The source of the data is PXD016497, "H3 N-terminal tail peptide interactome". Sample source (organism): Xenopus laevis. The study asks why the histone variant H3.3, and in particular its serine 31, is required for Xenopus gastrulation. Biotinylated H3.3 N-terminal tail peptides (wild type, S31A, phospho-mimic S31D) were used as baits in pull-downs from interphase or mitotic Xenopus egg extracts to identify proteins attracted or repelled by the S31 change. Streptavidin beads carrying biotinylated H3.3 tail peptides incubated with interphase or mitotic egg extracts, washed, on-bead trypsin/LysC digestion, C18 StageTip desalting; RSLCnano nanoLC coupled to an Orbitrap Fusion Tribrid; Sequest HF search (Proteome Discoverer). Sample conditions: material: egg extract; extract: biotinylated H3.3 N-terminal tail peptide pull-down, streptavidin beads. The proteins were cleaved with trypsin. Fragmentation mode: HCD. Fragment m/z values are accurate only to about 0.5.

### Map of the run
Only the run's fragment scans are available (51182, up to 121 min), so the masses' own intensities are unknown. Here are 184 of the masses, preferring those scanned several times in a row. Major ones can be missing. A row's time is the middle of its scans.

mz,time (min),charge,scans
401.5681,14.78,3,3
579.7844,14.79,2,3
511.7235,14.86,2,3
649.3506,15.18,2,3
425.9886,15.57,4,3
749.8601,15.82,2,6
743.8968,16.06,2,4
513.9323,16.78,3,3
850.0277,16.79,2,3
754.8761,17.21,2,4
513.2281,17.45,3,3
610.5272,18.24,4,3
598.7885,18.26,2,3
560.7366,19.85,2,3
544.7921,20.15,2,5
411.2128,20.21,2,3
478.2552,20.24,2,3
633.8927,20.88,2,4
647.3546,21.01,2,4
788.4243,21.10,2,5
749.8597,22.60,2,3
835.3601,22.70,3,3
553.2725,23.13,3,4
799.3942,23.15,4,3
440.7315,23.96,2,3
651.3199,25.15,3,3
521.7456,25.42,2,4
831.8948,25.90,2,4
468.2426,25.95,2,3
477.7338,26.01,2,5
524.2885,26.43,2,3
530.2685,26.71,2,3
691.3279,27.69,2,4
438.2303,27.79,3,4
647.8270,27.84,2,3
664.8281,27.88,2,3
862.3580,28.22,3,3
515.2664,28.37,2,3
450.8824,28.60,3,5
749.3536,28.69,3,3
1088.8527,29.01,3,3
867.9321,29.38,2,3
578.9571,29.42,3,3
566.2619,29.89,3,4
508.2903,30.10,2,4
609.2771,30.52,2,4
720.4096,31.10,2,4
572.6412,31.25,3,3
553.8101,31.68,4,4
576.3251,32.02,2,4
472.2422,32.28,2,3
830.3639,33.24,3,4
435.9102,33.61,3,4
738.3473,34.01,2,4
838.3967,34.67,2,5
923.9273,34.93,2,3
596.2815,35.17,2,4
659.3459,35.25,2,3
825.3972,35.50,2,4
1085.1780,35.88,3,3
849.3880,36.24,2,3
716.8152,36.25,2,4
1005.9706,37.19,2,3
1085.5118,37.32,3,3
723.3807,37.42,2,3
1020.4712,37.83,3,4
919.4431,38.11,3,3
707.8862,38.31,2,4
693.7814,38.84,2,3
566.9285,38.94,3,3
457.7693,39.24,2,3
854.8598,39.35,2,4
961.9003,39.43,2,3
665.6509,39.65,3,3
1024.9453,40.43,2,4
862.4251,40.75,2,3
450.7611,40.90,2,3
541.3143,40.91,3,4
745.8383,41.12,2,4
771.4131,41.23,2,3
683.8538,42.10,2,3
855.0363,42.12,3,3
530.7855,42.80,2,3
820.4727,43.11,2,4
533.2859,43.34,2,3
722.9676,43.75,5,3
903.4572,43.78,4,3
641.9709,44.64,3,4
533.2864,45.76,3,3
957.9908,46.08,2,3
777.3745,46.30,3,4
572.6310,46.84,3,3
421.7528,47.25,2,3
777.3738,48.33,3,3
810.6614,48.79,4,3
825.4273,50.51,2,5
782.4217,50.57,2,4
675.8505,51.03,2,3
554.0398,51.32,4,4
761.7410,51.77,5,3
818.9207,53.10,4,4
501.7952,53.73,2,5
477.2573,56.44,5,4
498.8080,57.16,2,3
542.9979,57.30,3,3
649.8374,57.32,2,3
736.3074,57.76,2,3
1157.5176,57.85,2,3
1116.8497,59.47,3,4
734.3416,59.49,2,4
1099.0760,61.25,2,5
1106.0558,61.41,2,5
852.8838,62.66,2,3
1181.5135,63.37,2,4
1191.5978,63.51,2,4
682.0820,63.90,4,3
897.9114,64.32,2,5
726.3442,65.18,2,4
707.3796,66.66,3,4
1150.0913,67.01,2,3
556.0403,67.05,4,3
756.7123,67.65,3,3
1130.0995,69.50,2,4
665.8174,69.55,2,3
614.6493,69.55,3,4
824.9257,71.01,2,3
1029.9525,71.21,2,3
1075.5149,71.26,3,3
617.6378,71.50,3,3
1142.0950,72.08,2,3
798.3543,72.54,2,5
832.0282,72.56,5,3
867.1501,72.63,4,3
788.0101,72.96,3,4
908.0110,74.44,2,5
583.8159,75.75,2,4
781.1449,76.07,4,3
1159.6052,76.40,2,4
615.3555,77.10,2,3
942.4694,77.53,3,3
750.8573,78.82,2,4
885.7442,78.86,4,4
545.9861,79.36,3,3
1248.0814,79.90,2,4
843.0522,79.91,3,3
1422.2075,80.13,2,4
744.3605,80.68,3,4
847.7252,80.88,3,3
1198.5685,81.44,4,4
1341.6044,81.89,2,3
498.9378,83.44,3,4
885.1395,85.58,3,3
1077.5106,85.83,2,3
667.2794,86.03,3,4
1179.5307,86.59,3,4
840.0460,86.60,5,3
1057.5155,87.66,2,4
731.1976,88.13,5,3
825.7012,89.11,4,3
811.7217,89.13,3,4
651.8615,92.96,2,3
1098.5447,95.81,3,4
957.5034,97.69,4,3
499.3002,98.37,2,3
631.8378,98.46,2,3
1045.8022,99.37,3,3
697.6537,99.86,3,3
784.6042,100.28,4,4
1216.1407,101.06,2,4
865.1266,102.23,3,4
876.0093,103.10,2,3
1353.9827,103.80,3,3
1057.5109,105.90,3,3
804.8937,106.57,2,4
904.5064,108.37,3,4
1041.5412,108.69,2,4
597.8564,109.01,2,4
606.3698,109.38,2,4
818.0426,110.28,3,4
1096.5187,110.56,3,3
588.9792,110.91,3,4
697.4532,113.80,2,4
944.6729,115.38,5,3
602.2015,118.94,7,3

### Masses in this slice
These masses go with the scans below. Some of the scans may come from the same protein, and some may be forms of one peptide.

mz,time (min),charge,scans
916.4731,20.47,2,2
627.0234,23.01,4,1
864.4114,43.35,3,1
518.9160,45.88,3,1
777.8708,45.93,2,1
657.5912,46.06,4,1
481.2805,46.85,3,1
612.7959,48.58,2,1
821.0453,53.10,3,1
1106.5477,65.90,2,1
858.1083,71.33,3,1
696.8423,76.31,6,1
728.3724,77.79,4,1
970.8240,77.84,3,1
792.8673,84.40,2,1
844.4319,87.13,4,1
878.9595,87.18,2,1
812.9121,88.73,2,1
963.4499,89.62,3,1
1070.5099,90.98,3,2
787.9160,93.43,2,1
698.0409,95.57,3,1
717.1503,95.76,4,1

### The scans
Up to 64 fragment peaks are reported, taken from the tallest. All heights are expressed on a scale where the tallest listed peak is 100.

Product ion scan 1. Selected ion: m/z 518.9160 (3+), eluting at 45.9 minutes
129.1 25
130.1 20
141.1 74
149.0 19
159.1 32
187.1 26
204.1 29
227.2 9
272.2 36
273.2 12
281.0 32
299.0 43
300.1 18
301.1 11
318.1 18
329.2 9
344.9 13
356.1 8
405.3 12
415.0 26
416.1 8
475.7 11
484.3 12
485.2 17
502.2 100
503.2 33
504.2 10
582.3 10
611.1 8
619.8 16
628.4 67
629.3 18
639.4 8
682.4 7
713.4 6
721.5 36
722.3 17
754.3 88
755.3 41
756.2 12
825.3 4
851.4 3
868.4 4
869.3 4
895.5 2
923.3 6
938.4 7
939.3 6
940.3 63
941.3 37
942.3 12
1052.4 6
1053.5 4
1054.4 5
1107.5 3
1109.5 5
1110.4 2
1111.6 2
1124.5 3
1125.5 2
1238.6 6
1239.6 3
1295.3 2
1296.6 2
Labelled peaks: 204.1 -> y2, 318.1 -> y3, 405.3 -> y4, 502.2 -> y5, 628.4 -> y11^2, 721.5 -> y12^2, 938.4 -> b7, 1053.5 -> b8, 129.1 -> y1-H2O, 187.1 -> y2-NH3, 484.3 -> y5-H2O, 485.2 -> y5-NH3, 1238.6 -> y11-NH3, 272.2 -> a2, 329.2 -> a3, 159.1 -> W immonium, 503.2 -> y5 13C, 1239.6 -> y11-NH3 13C
Best match: LWGDRYFDPSNGK
Estimated confidence: 99%
Other candidates: n/a

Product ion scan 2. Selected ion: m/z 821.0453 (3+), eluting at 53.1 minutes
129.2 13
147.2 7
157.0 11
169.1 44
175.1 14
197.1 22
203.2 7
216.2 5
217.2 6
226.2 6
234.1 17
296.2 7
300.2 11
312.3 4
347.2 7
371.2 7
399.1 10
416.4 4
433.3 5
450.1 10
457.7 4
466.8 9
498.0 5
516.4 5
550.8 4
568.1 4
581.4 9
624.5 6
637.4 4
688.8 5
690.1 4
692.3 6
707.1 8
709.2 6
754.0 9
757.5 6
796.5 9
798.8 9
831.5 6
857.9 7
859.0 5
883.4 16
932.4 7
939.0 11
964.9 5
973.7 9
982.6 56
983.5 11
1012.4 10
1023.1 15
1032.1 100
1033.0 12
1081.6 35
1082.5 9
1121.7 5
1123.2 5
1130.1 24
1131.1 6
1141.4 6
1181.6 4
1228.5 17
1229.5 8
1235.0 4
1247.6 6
Labelled peaks: 147.2 -> y1, 234.1 -> y2, 347.2 -> y3, 450.1 -> y4, 581.4 -> y5, 709.2 -> y6, 796.5 -> y7, 883.4 -> y8, 1012.4 -> y9, 1141.4 -> y10, 1228.5 -> y11, 939.0 -> y16^2, 982.6 -> y17^2, 1032.1 -> y18^2, 1081.6 -> y19^2, 1130.1 -> y20^2, 754.0 -> y20^3, 300.2 -> b3, 399.1 -> b4, 129.2 -> y1-H2O, 216.2 -> y2-H2O, 692.3 -> y6-NH3, 1023.1 -> y18-H2O^2, 175.1 -> a2, 1229.5 -> y11 13C
Best match: SDPVVSYRETVSEESSQMCLSK
Estimated confidence: 99%
Other candidates: n/a

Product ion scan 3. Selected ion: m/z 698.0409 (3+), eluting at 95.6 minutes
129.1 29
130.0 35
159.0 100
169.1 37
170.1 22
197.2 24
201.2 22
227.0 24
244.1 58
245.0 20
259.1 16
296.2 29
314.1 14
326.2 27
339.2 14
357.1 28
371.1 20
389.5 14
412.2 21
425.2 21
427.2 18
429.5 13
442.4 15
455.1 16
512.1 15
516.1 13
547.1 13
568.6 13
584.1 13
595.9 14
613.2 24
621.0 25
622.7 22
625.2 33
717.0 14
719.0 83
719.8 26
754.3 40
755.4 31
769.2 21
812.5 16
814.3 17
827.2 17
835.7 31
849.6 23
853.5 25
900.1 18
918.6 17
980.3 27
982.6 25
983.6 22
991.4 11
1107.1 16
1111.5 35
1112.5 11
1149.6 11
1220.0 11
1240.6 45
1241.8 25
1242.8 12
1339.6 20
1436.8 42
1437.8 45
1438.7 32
Labelled peaks: 425.2 -> y3, 625.2 -> y5, 754.3 -> y6, 853.5 -> y7, 982.6 -> y8, 1111.5 -> y9, 1240.6 -> y10, 621.0 -> y10^2, 1339.6 -> y11, 1436.8 -> y12, 719.0 -> y12^2, 244.1 -> b2, 357.1 -> b3, 339.2 -> b3-H2O, 427.2 -> y7^2 or b8^2, 159.0 -> W immonium, 1112.5 -> y9 13C, 1437.8 -> y12 13C
Best match: WGLLSVPVEEEVESLHLR
Estimated confidence: 99%
Other candidates: n/a

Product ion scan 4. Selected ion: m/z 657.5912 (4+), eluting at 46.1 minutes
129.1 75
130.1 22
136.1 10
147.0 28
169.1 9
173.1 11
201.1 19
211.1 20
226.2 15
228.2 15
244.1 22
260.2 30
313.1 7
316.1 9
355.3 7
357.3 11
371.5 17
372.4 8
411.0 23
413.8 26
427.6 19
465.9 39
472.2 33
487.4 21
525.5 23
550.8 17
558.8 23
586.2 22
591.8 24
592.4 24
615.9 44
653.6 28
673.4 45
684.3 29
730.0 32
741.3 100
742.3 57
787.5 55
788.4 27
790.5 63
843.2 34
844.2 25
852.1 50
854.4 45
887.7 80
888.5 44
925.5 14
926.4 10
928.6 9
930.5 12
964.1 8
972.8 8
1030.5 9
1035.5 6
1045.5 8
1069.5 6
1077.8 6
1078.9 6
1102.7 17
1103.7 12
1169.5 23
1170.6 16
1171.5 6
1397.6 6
Labelled peaks: 147.0 -> y1, 260.2 -> y2, 930.5 -> y8, 465.9 -> y8^2, 1045.5 -> y9, 1102.7 -> y10, 615.9 -> y11^2, 730.0 -> y13^2, 787.5 -> y14^2, 525.5 -> y14^3, 852.1 -> y15^2, 887.7 -> y16^2, 972.8 -> y18^2, 1030.5 -> y19^2, 228.2 -> b2, 472.2 -> b4, 684.3 -> b6, 741.3 -> b7, 371.5 -> b7^2, 854.4 -> b8, 427.6 -> b8^2, 925.5 -> b9, 1169.5 -> b11, 1397.6 -> b13, 790.5 -> b22^3, 129.1 -> y1-H2O, 1069.5 -> y20-H2O^2, 211.1 -> b2-NH3, 673.4 -> y5 or y12^2, 742.3 -> b7 13C, 926.4 -> b9 13C, 1103.7 -> y10 13C, 1170.6 -> b11 13C
Best match: ARPFPDGLAEDIDKGDVSARQELK
Estimated confidence: 99%
Other candidates: n/a

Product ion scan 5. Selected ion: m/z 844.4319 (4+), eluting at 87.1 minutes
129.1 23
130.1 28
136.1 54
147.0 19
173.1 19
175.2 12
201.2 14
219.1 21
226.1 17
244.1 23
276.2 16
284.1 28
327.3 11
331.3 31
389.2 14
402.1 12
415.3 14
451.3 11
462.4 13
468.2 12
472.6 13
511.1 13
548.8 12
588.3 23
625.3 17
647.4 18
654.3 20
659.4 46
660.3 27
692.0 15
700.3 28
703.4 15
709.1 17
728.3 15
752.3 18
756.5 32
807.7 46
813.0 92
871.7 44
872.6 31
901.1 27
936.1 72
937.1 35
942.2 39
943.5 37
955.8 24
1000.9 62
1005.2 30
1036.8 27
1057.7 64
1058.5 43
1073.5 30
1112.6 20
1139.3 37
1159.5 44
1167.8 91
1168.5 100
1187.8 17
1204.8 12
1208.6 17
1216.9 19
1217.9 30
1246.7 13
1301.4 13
Labelled peaks: 175.2 -> y1, 331.3 -> y2, 451.3 -> y8^2, 871.7 -> y15^2, 936.1 -> y16^2, 1000.9 -> y17^2, 1057.7 -> y18^2, 1139.3 -> y19^2, 1167.8 -> y20^2, 402.1 -> b4, 588.3 -> b6, 659.4 -> b7, 756.5 -> b8, 1301.4 -> y22-H2O^2, 136.1 -> Y immonium
Best match: KSDASVAPWVGYNEEETIQQQILALSADRR
Estimated confidence: 99%
Other candidates: n/a

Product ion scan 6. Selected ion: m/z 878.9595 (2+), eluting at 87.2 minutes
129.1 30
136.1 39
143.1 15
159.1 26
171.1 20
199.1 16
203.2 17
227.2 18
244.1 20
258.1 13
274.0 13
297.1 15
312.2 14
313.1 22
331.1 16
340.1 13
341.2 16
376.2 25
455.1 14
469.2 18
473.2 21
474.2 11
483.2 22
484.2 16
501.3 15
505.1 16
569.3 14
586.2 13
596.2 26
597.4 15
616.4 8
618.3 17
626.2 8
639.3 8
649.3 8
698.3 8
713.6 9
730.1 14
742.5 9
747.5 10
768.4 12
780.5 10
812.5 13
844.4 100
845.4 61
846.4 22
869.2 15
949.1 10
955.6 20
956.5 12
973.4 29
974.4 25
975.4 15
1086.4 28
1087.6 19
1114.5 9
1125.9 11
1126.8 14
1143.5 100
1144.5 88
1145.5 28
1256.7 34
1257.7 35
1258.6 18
Labelled peaks: 376.2 -> y3, 505.1 -> y4, 618.3 -> y5, 844.4 -> y7, 973.4 -> y8, 1086.4 -> y9, 1143.5 -> y10, 1256.7 -> y11, 171.1 -> b2, 501.3 -> b5, 129.1 -> y1-H2O, 258.1 -> y2-NH3, 297.1 -> b4-H2O, 483.2 -> b5-H2O, 596.2 -> b6-H2O, 143.1 -> a2, 473.2 -> a5, 586.2 -> a6, 159.1 -> W immonium, 845.4 -> y7 13C, 1087.6 -> y9 13C, 1144.5 -> y10 13C
Best match: GLGSWLGLEPELETQK
Estimated confidence: 99%
Other candidates: n/a

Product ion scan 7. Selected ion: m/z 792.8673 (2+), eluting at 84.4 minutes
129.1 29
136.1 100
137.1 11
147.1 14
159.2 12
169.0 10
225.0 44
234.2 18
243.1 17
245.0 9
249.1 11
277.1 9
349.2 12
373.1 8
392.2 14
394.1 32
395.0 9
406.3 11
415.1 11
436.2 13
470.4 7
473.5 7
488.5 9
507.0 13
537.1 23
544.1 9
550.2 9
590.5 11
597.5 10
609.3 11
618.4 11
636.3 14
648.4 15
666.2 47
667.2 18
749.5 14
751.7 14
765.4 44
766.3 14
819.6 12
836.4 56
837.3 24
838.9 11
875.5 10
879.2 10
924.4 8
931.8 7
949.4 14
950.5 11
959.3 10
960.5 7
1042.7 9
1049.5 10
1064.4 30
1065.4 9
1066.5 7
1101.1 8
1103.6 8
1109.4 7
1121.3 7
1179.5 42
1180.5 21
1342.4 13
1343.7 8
Labelled peaks: 147.1 -> y1, 234.2 -> y2, 349.2 -> y3, 436.2 -> y4, 537.1 -> y5, 666.2 -> y6, 765.4 -> y7, 836.4 -> y8, 949.4 -> y9, 1064.4 -> y10, 1179.5 -> y11, 590.5 -> y11^2, 243.1 -> b2, 406.3 -> b3, 636.3 -> b5, 129.1 -> y1-H2O, 225.0 -> b2-H2O, 136.1 -> Y immonium, 667.2 -> y6 13C, 766.3 -> y7 13C, 837.3 -> y8 13C, 950.5 -> y9 13C, 1065.4 -> y10 13C, 1180.5 -> y11 13C
Best match: (ac)-SLYDDLAVETSDSK
Estimated confidence: 99%
Other candidates: n/a

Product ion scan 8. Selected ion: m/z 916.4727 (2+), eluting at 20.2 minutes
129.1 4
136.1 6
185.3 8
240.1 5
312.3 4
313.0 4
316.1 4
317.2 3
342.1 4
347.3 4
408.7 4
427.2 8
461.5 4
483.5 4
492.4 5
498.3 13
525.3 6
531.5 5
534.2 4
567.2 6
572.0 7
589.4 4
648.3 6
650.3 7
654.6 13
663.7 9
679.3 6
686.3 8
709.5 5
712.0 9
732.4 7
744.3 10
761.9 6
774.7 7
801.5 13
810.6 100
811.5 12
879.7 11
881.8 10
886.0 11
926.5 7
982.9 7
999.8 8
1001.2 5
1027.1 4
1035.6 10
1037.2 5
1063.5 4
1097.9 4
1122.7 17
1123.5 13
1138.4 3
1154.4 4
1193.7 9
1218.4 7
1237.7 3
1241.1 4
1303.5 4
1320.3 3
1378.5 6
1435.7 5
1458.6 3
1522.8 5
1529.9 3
Labelled peaks: 461.5 -> y5, 732.4 -> y8, 1035.6 -> y11, 1122.7 -> y12, 1193.7 -> y13, 1435.7 -> y16, 1522.8 -> y17, 761.9 -> y17^2, 810.6 -> y18^2, 129.1 -> y1-H2O, 801.5 -> y18-H2O^2, 185.3 -> a2, 483.5 -> a6
Best match: VLPSGGQASSTDTAVATAAK
Estimated confidence: 90%
Other candidates: n/a

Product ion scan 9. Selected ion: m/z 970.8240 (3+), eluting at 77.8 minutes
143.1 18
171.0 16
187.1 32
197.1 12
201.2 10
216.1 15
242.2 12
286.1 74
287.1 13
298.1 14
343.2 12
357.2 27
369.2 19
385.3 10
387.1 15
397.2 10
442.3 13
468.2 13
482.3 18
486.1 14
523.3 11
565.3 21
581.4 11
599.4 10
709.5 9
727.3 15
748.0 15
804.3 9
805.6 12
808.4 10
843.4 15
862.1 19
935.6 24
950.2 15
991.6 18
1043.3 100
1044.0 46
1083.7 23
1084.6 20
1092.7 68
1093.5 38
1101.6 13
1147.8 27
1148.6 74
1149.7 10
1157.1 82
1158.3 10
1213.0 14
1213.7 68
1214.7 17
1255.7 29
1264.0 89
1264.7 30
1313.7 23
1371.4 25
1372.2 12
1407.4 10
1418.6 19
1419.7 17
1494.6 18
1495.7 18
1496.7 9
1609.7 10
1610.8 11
Labelled peaks: 565.3 -> y4, 843.4 -> y6, 1213.7 -> y9, 1407.4 -> y11, 1494.6 -> y12, 748.0 -> y12^2, 1609.7 -> y13, 805.6 -> y13^2, 862.1 -> y14^2, 935.6 -> y15^2, 1043.3 -> y17^2, 1092.7 -> y18^2, 1213.0 -> y20^2, 1264.0 -> y21^2, 171.0 -> b2, 286.1 -> b3, 385.3 -> b4, 486.1 -> b5, 599.4 -> b6, 727.3 -> b7, 468.2 -> b5-H2O, 581.4 -> b6-H2O, 808.4 -> b8-H2O, 143.1 -> a2, 357.2 -> a4, 1214.7 -> y9 13C, 1495.7 -> y12 13C, 1610.8 -> y13 13C
Best match: VADVTLQVSQFIDSGHLQEYDRVYK
Estimated confidence: 99%
Other candidates: n/a

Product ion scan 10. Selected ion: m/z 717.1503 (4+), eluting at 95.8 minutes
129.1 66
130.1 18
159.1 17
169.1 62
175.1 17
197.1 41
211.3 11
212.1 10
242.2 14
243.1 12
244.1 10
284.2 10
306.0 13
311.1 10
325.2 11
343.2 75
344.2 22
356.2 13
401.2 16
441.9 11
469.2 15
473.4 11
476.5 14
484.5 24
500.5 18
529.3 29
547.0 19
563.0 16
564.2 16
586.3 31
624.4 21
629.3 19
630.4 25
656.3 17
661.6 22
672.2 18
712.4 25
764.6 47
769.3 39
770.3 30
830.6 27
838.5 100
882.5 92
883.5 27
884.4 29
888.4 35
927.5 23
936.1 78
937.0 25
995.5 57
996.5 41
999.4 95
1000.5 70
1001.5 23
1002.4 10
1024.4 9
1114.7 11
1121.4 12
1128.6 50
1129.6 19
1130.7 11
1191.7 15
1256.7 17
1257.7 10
Labelled peaks: 175.1 -> y1, 343.2 -> y3, 529.3 -> y4, 630.4 -> y5, 999.4 -> y9, 1128.6 -> y10, 1256.7 -> y11, 764.6 -> y14^2, 936.1 -> y17^2, 284.2 -> b3, 656.3 -> b6, 769.3 -> b7, 882.5 -> b8, 441.9 -> b8^2, 995.5 -> b9, 547.0 -> b10^2, 1191.7 -> b11, 325.2 -> y3-H2O, 884.4 -> y8-H2O, 159.1 -> W immonium, 883.5 -> b8 13C, 996.5 -> b9 13C, 1000.5 -> y9 13C, 1129.6 -> y10 13C, 1257.7 -> y11 13C
Best match: GLLDKELILPVFGTLKEPGTNTWPAR
Estimated confidence: 99%
Other candidates: n/a

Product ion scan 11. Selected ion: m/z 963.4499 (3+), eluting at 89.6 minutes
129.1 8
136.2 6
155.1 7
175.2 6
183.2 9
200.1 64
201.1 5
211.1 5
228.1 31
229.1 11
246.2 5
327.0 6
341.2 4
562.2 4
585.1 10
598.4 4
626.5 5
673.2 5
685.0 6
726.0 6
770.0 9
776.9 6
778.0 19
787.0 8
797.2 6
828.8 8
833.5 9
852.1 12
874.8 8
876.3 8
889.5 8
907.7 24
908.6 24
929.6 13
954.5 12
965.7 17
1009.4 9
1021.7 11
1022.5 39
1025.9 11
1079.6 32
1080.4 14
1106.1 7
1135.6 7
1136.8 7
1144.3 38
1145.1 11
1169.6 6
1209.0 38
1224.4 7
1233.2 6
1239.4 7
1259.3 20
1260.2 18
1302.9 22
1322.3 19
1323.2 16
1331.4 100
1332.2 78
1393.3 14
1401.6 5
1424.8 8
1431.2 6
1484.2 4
Labelled peaks: 175.2 -> y1, 778.0 -> y13^2, 965.7 -> y16^2, 1079.6 -> y18^2, 1144.3 -> y19^2, 1209.0 -> y20^2, 1259.3 -> y21^2, 1302.9 -> y22^2, 1331.4 -> y23^2, 228.1 -> b2, 889.5 -> y8-H2O, 211.1 -> b2-NH3, 200.1 -> a2, 907.7 -> y15^2 or y8, 1322.3 -> b23^2 or y23-H2O^2
Best match: NLGSTEEDLDFLRDQFTTSEVNMAR
Estimated confidence: 99%
Other candidates: n/a

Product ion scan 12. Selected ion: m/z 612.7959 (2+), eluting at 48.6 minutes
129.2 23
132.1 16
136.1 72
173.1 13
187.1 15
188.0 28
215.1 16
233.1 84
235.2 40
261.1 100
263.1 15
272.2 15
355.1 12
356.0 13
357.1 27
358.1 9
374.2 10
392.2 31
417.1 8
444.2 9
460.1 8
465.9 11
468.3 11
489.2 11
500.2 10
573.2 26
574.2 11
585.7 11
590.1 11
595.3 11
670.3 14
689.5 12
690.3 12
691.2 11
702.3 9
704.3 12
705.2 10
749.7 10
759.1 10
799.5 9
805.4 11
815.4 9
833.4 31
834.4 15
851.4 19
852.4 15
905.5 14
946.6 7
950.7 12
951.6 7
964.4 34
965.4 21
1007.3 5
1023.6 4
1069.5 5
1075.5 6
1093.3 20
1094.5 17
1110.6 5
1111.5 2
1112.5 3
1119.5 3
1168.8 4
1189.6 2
Labelled peaks: 132.1 -> y1, 392.2 -> y3, 851.4 -> y7, 964.4 -> y8, 261.1 -> b2, 704.3 -> b6, 833.4 -> b7, 465.9 -> b8^2, 356.0 -> b3-H2O, 815.4 -> b7-H2O, 233.1 -> a2, 374.2 -> b3 or y3-H2O, 1093.3 -> b9 or y9, 136.1 -> Y immonium, 965.4 -> y8 13C
Best match: MELSKDEPYL
Estimated confidence: 99%
Other candidates: n/a

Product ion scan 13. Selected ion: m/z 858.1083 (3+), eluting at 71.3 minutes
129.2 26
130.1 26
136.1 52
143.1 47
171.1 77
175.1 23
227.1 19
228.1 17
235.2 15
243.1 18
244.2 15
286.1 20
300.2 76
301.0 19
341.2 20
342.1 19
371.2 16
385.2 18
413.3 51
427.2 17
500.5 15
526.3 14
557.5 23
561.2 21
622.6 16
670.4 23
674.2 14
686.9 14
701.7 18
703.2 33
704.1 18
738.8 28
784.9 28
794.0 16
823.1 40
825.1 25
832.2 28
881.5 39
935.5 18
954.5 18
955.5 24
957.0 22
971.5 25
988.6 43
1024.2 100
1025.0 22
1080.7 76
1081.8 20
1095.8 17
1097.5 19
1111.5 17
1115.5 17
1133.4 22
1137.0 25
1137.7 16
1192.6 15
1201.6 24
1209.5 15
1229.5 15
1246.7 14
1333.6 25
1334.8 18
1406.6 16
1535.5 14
Labelled peaks: 175.1 -> y1, 561.2 -> y4, 1133.4 -> y9, 1246.7 -> y10, 1333.6 -> y11, 832.2 -> y14^2, 881.5 -> y15^2, 988.6 -> y17^2, 1024.2 -> y18^2, 1080.7 -> y19^2, 1137.0 -> y20^2, 1201.6 -> y21^2, 171.1 -> b2, 300.2 -> b3, 413.3 -> b4, 526.3 -> b5, 784.9 -> b15^2, 286.1 -> y2-H2O, 1115.5 -> y9-H2O, 823.1 -> y14-H2O^2, 1192.6 -> y21-H2O^2, 143.1 -> a2, 385.2 -> a4
Best match: AVEILADVVQNSSLEDSQIEKER
Estimated confidence: 99%
Other candidates: n/a

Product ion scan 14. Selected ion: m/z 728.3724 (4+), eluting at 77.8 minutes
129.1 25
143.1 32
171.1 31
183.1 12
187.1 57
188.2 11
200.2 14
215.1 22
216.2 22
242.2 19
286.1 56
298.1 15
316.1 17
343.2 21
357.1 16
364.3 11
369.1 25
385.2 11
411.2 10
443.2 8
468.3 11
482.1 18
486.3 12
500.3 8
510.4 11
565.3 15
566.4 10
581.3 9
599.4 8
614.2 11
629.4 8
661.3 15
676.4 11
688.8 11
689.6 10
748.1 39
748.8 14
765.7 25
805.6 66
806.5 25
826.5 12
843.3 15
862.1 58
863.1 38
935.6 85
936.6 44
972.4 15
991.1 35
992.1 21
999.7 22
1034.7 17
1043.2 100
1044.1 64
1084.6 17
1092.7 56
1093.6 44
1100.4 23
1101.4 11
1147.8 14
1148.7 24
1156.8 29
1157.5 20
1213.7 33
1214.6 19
Same neutral mass as scan 9, at another charge and at about the same time. Shared peaks include scan 9's y6, y9, y12^2, y13^2, y14^2, y15^2, y17^2 and y18^2.
Labelled peaks: 565.3 -> y4, 843.3 -> y6, 972.4 -> y7, 1100.4 -> y8, 1213.7 -> y9, 748.1 -> y12^2, 805.6 -> y13^2, 862.1 -> y14^2, 935.6 -> y15^2, 999.7 -> y16^2, 1043.2 -> y17^2, 1092.7 -> y18^2, 1156.8 -> y19^2, 171.1 -> b2, 286.1 -> b3, 385.2 -> b4, 486.3 -> b5, 599.4 -> b6, 826.5 -> b8, 1034.7 -> b19^2, 129.1 -> y1-H2O, 468.3 -> b5-H2O, 581.3 -> b6-H2O, 143.1 -> a2, 1101.4 -> y8 13C, 1214.6 -> y9 13C
Best match: VADVTLQVSQFIDSGHLQEYDRVYK
Estimated confidence: 99%
Other candidates: n/a

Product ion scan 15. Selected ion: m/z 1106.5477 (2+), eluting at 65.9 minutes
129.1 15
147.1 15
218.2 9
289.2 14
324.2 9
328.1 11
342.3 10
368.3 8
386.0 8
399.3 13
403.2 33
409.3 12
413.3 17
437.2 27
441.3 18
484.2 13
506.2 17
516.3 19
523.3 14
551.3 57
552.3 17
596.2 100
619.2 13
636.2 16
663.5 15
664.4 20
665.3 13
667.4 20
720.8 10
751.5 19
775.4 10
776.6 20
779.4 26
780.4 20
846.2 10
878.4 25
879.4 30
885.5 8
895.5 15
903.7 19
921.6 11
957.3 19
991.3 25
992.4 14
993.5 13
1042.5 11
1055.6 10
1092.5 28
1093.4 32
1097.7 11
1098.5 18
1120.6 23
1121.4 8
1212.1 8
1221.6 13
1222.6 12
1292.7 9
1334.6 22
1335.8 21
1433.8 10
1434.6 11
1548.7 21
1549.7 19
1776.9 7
Labelled peaks: 147.1 -> y1, 218.2 -> y2, 289.2 -> y3, 403.2 -> y4, 516.3 -> y5, 663.5 -> y6, 667.4 -> y12^2, 437.2 -> b4, 551.3 -> b5, 664.4 -> b6, 779.4 -> b7, 878.4 -> b8, 1120.6 -> b10, 1548.7 -> b14, 129.1 -> y1-H2O, 879.4 -> y16-H2O^2, 523.3 -> a5, 552.3 -> b5 13C, 1121.4 -> b10 13C, 1549.7 -> b14 13C
Best match: LGEHNIDVLEGNEQFINAAK with an M+1 precursor
Estimated confidence: 90%
Other candidates: n/a

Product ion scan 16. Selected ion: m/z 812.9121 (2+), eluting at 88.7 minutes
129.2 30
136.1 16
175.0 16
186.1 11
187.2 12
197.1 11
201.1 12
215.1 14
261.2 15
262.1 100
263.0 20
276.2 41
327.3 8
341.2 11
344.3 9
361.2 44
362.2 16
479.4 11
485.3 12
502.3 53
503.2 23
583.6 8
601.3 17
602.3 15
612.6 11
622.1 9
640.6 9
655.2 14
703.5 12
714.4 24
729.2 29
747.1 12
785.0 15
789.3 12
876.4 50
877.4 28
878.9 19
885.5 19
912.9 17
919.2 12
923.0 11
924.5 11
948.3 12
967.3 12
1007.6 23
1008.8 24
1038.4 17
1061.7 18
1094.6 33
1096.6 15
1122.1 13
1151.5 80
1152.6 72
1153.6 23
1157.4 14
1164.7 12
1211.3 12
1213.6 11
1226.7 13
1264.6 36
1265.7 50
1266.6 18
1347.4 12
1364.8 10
Labelled peaks: 175.0 -> y1, 276.2 -> y2, 502.3 -> y4, 876.4 -> y7, 1007.6 -> y8, 1094.6 -> y9, 1151.5 -> y10, 1264.6 -> y11, 262.1 -> b2, 361.2 -> b3, 485.3 -> y4-NH3, 601.3 -> y5 or b6-NH3, 362.2 -> b3 13C, 503.2 -> y4 13C, 877.4 -> y7 13C, 1152.6 -> y10 13C
Best match: FNVLGSMFQVPETR
Estimated confidence: 99%
Other candidates: n/a

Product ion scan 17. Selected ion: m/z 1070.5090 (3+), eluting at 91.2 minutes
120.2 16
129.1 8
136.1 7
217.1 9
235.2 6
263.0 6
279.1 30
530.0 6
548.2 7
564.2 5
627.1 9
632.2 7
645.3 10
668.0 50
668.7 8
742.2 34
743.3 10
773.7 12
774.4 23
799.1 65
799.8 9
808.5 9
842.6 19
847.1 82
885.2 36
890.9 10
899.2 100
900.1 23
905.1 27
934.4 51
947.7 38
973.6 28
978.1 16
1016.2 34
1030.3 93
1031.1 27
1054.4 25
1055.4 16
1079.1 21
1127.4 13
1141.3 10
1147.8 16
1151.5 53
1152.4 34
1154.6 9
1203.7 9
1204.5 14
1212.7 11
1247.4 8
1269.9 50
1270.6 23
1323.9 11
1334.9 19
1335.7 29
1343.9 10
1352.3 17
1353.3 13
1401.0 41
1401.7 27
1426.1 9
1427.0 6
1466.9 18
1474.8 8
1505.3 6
Labelled peaks: 279.1 -> y2, 1054.4 -> y9, 1151.5 -> y10, 1401.7 -> y12, 1323.9 -> y24^2, 1352.3 -> y25^2, 1426.1 -> y26^2, 263.0 -> b2, 564.2 -> b5, 774.4 -> b7, 799.1 -> b15^2, 905.1 -> b17^2, 973.6 -> b18^2, 1030.3 -> b19^2, 1127.4 -> b21^2, 1204.5 -> b23^2, 1401.0 -> b26^2, 934.4 -> b26^3, 978.1 -> b27^3, 235.2 -> a2, 136.1 -> Y immonium, 1055.4 -> y9 13C, 1152.4 -> y10 13C
Best match: FDPFGPIGSGRPRPDPDHLPPPGYDDMFL
Estimated confidence: 99%
Other candidates: n/a

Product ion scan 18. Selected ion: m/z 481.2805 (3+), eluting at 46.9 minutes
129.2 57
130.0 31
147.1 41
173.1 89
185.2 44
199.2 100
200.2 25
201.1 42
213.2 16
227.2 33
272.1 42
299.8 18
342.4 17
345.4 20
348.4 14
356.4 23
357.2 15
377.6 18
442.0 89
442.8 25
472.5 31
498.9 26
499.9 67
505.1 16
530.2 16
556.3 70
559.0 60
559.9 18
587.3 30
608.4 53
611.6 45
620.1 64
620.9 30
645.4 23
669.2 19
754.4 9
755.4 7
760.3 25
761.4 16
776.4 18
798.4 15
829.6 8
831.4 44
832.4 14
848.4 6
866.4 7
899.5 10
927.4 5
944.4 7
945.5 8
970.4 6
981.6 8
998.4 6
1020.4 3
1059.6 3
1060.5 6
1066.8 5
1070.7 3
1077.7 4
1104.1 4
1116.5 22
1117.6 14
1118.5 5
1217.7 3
Labelled peaks: 147.1 -> y1, 645.4 -> y6, 760.3 -> y7, 831.4 -> y8, 944.4 -> y9, 472.5 -> y9^2, 1059.6 -> y10, 530.2 -> y10^2, 1116.5 -> y11, 559.0 -> y11^2, 608.4 -> y12^2, 227.2 -> b2, 611.6 -> b6, 129.2 -> y1-H2O, 927.4 -> y9-NH3, 199.2 -> a2, 761.4 -> y7 13C, 832.4 -> y8 13C, 1117.6 -> y11 13C
Best match: IIVGDLADKVEAAK
Estimated confidence: 99%
Other candidates: n/a

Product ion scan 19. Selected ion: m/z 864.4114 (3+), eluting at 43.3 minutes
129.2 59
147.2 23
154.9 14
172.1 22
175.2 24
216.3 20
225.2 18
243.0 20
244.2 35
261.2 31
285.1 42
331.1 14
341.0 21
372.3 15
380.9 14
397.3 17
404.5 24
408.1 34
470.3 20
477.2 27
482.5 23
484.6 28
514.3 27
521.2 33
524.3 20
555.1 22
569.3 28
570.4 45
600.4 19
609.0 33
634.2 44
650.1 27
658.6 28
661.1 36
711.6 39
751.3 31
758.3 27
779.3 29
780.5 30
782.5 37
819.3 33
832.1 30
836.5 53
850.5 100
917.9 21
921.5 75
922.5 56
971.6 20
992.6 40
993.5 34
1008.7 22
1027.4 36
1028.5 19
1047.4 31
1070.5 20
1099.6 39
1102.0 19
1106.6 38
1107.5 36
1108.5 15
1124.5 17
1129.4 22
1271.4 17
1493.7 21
Labelled peaks: no assignments
Best match: unidentified

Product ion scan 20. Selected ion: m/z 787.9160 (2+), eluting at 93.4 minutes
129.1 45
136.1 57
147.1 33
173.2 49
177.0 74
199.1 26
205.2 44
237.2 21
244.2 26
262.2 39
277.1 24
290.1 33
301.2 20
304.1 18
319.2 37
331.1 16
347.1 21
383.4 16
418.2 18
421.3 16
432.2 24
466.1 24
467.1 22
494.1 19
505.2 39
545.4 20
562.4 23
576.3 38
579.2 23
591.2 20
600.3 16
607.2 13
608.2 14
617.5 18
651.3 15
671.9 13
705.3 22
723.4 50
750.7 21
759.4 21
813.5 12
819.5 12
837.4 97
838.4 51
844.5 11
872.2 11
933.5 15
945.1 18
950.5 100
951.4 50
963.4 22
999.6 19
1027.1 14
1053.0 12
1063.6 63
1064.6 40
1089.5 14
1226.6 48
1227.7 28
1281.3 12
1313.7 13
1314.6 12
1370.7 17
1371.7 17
Labelled peaks: 147.1 -> y1, 319.2 -> y3, 418.2 -> y4, 505.2 -> y5, 576.3 -> y6, 723.4 -> y7, 837.4 -> y8, 950.5 -> y9, 1063.6 -> y10, 1226.6 -> y11, 1313.7 -> y12, 1370.7 -> y13, 759.4 -> y14^2, 205.2 -> b2, 262.2 -> b3, 999.6 -> b9, 129.1 -> y1-H2O, 301.2 -> y3-H2O, 705.3 -> y7-H2O, 933.5 -> y9-NH3, 331.1 -> b4-H2O, 494.1 -> b5-H2O, 607.2 -> b6-H2O, 177.0 -> a2, 136.1 -> Y immonium, 838.4 -> y8 13C, 951.4 -> y9 13C, 1064.6 -> y10 13C, 1227.7 -> y11 13C, 1314.6 -> y12 13C, 1371.7 -> y13 13C
Best match: GFGSYLLNFASVATK
Estimated confidence: 99%
Other candidates: n/a

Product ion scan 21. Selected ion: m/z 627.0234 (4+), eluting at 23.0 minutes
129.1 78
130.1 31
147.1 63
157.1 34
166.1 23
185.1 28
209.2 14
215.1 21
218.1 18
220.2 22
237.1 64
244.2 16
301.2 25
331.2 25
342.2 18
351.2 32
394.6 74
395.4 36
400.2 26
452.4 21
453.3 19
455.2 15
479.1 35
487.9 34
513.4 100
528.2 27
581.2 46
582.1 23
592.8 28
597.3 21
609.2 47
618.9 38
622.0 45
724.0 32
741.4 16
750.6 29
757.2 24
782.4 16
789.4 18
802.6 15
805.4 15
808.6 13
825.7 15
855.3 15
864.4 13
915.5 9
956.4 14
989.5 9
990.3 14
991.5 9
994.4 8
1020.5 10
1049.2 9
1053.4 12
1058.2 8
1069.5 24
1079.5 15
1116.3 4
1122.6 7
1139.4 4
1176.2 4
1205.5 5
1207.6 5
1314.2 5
Labelled peaks: no assignments
Best match: no confident match

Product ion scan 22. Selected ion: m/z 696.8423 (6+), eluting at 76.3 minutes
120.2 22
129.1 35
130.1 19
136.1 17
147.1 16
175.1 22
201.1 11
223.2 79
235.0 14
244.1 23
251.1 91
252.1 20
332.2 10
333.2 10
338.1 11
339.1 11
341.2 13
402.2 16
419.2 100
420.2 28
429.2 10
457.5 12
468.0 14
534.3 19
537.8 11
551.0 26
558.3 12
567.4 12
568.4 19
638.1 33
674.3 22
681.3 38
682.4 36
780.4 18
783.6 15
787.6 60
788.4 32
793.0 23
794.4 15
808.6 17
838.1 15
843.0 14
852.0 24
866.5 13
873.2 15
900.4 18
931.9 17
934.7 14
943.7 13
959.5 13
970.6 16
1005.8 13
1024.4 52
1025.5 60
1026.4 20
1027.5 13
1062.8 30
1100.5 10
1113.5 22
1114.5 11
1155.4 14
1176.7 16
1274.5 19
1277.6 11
Labelled peaks: 175.1 -> y1, 419.2 -> y3, 534.3 -> y4, 681.3 -> y5, 341.2 -> y5^2, 780.4 -> y6, 1025.5 -> y9, 787.6 -> y15^2, 793.0 -> y23^3, 251.1 -> b2, 1274.5 -> b11, 638.1 -> b11^2, 783.6 -> b14^2, 852.0 -> b15^2, 223.2 -> a2, 900.4 -> b16^2 or b25^3, 136.1 -> Y immonium, 420.2 -> y3 13C, 1026.4 -> y9 13C
Best match: HLPSRLPAWTDPHGHPPYGAADLDPLGGHSGGMVFDPFR with an M+1 precursor
Estimated confidence: 90%
Other candidates: n/a

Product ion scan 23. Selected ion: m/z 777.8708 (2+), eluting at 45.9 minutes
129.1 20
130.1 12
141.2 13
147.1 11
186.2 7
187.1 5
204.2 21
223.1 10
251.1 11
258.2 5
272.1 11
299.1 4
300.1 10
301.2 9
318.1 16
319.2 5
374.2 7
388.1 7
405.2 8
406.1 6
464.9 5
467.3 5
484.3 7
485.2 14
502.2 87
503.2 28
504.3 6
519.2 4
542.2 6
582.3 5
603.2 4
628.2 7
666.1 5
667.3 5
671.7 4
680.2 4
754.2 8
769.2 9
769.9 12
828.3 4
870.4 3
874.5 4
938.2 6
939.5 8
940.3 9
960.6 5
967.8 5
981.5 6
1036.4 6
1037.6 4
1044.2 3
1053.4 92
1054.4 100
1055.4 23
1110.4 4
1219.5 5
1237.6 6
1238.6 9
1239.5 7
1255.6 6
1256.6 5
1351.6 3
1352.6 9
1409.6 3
Same neutral mass as scan 1, in a different charge state and at about the same time. Shared peaks include scan 1's b8, y2, y3, y4 and y5.
Labelled peaks: 147.1 -> y1, 204.2 -> y2, 318.1 -> y3, 405.2 -> y4, 502.2 -> y5, 542.2 -> y9^2, 1255.6 -> y11, 300.1 -> b2, 1053.4 -> b8, 1351.6 -> b11, 129.1 -> y1-H2O, 186.2 -> y2-H2O, 388.1 -> y4-NH3, 484.3 -> y5-H2O, 485.2 -> y5-NH3, 1238.6 -> y11-NH3, 1036.4 -> b8-NH3, 1219.5 -> b10-H2O, 272.1 -> a2, 769.2 -> precursor-H2O^2, 503.2 -> y5 13C, 1037.6 -> b8-NH3 13C, 1239.5 -> y11-NH3 13C, 1256.6 -> y11 13C
Best match: LWGDRYFDPSNGK
Estimated confidence: 99%
Other candidates: n/a

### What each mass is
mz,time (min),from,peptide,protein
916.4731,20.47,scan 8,VLPSGGQASSTDTAVATAAK,a variant or close relative of ndufa7.S
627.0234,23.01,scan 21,unknown,-
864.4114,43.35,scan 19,unknown,-
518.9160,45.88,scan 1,LWGDRYFDPSNGK,eef2.1.L
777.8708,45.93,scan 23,LWGDRYFDPSNGK,eef2.1.L
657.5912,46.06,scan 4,ARPFPDGLAEDIDKGDVSARQELK,eef2.1.L
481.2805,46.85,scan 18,IIVGDLADKVEAAK,Splicing factor 45 (Q3KQE6)
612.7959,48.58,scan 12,MELSKDEPYL,ndufa7.S
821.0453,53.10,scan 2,SDPVVSYRETVSEESSQMCLSK,eef2.1.L
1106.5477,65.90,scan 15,LGEHNIDVLEGNEQFINAAK with an M+1 precursor,"Trypsin (P00761) of Sus scrofa, a contaminant"
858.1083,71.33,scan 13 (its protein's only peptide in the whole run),AVEILADVVQNSSLEDSQIEKER,"Cytochrome b-c1 complex subunit 1, mitochondrial (A0A974D564) (rests on one peptide)"
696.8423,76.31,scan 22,HLPSRLPAWTDPHGHPPYGAADLDPLGGHSGGMVFDPFR with an M+1 precursor,psmf1.L
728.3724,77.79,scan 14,VADVTLQVSQFIDSGHLQEYDRVYK,psmf1.L
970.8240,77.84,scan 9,VADVTLQVSQFIDSGHLQEYDRVYK,psmf1.L
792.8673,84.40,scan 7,(ac)-SLYDDLAVETSDSK,Splicing factor 45 (Q3KQE6)
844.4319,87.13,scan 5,KSDASVAPWVGYNEEETIQQQILALSADRR,syap1.L
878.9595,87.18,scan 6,GLGSWLGLEPELETQK,syap1.L
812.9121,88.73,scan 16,FNVLGSMFQVPETR,LOC733265 protein (A1L3E1)
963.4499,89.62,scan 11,NLGSTEEDLDFLRDQFTTSEVNMAR,a variant or close relative of Prefoldin subunit 3 (A0A974H786)
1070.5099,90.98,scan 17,FDPFGPIGSGRPRPDPDHLPPPGYDDMFL,psmf1.L
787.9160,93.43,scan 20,GFGSYLLNFASVATK,syap1.L
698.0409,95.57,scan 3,WGLLSVPVEEEVESLHLR,dnajc13.S
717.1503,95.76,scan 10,GLLDKELILPVFGTLKEPGTNTWPAR,psmf1.L

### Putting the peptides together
- Scans 1, 2, 4 and 23: 3 peptides of Elongation factor 2 (eef2.1.L, Q7ZXP8). These scans cover residues 260-272, 573-594 and 606-629 of its 858 residues.
- Scans 5, 6 and 20: 3 peptides of Synapse-associated protein 1 (syap1.L, Q6IR97). These scans cover residues 4-19, 68-82 and 131-160 of its 361 residues.
- Scans 7 and 18: 2 peptides of Splicing factor 45 (MGC84102, Q3KQE6). These scans cover residues 2-15 and 277-290 of its 400 residues.
- Scans 8 and 12: 2 peptides of NADH dehydrogenase [ubiquinone] 1 alpha subcomplex subunit 7 (ndufa7.S, A0A974DUC0) or of its close relatives.
- Scans 9, 10, 14, 17 and 22: 4 peptides of Proteasome inhibitor PI31 subunit (psmf1.L, Q5XGW2). These scans cover residues 101-125, 132-157, 172-210 and 235-263 of its 263 residues.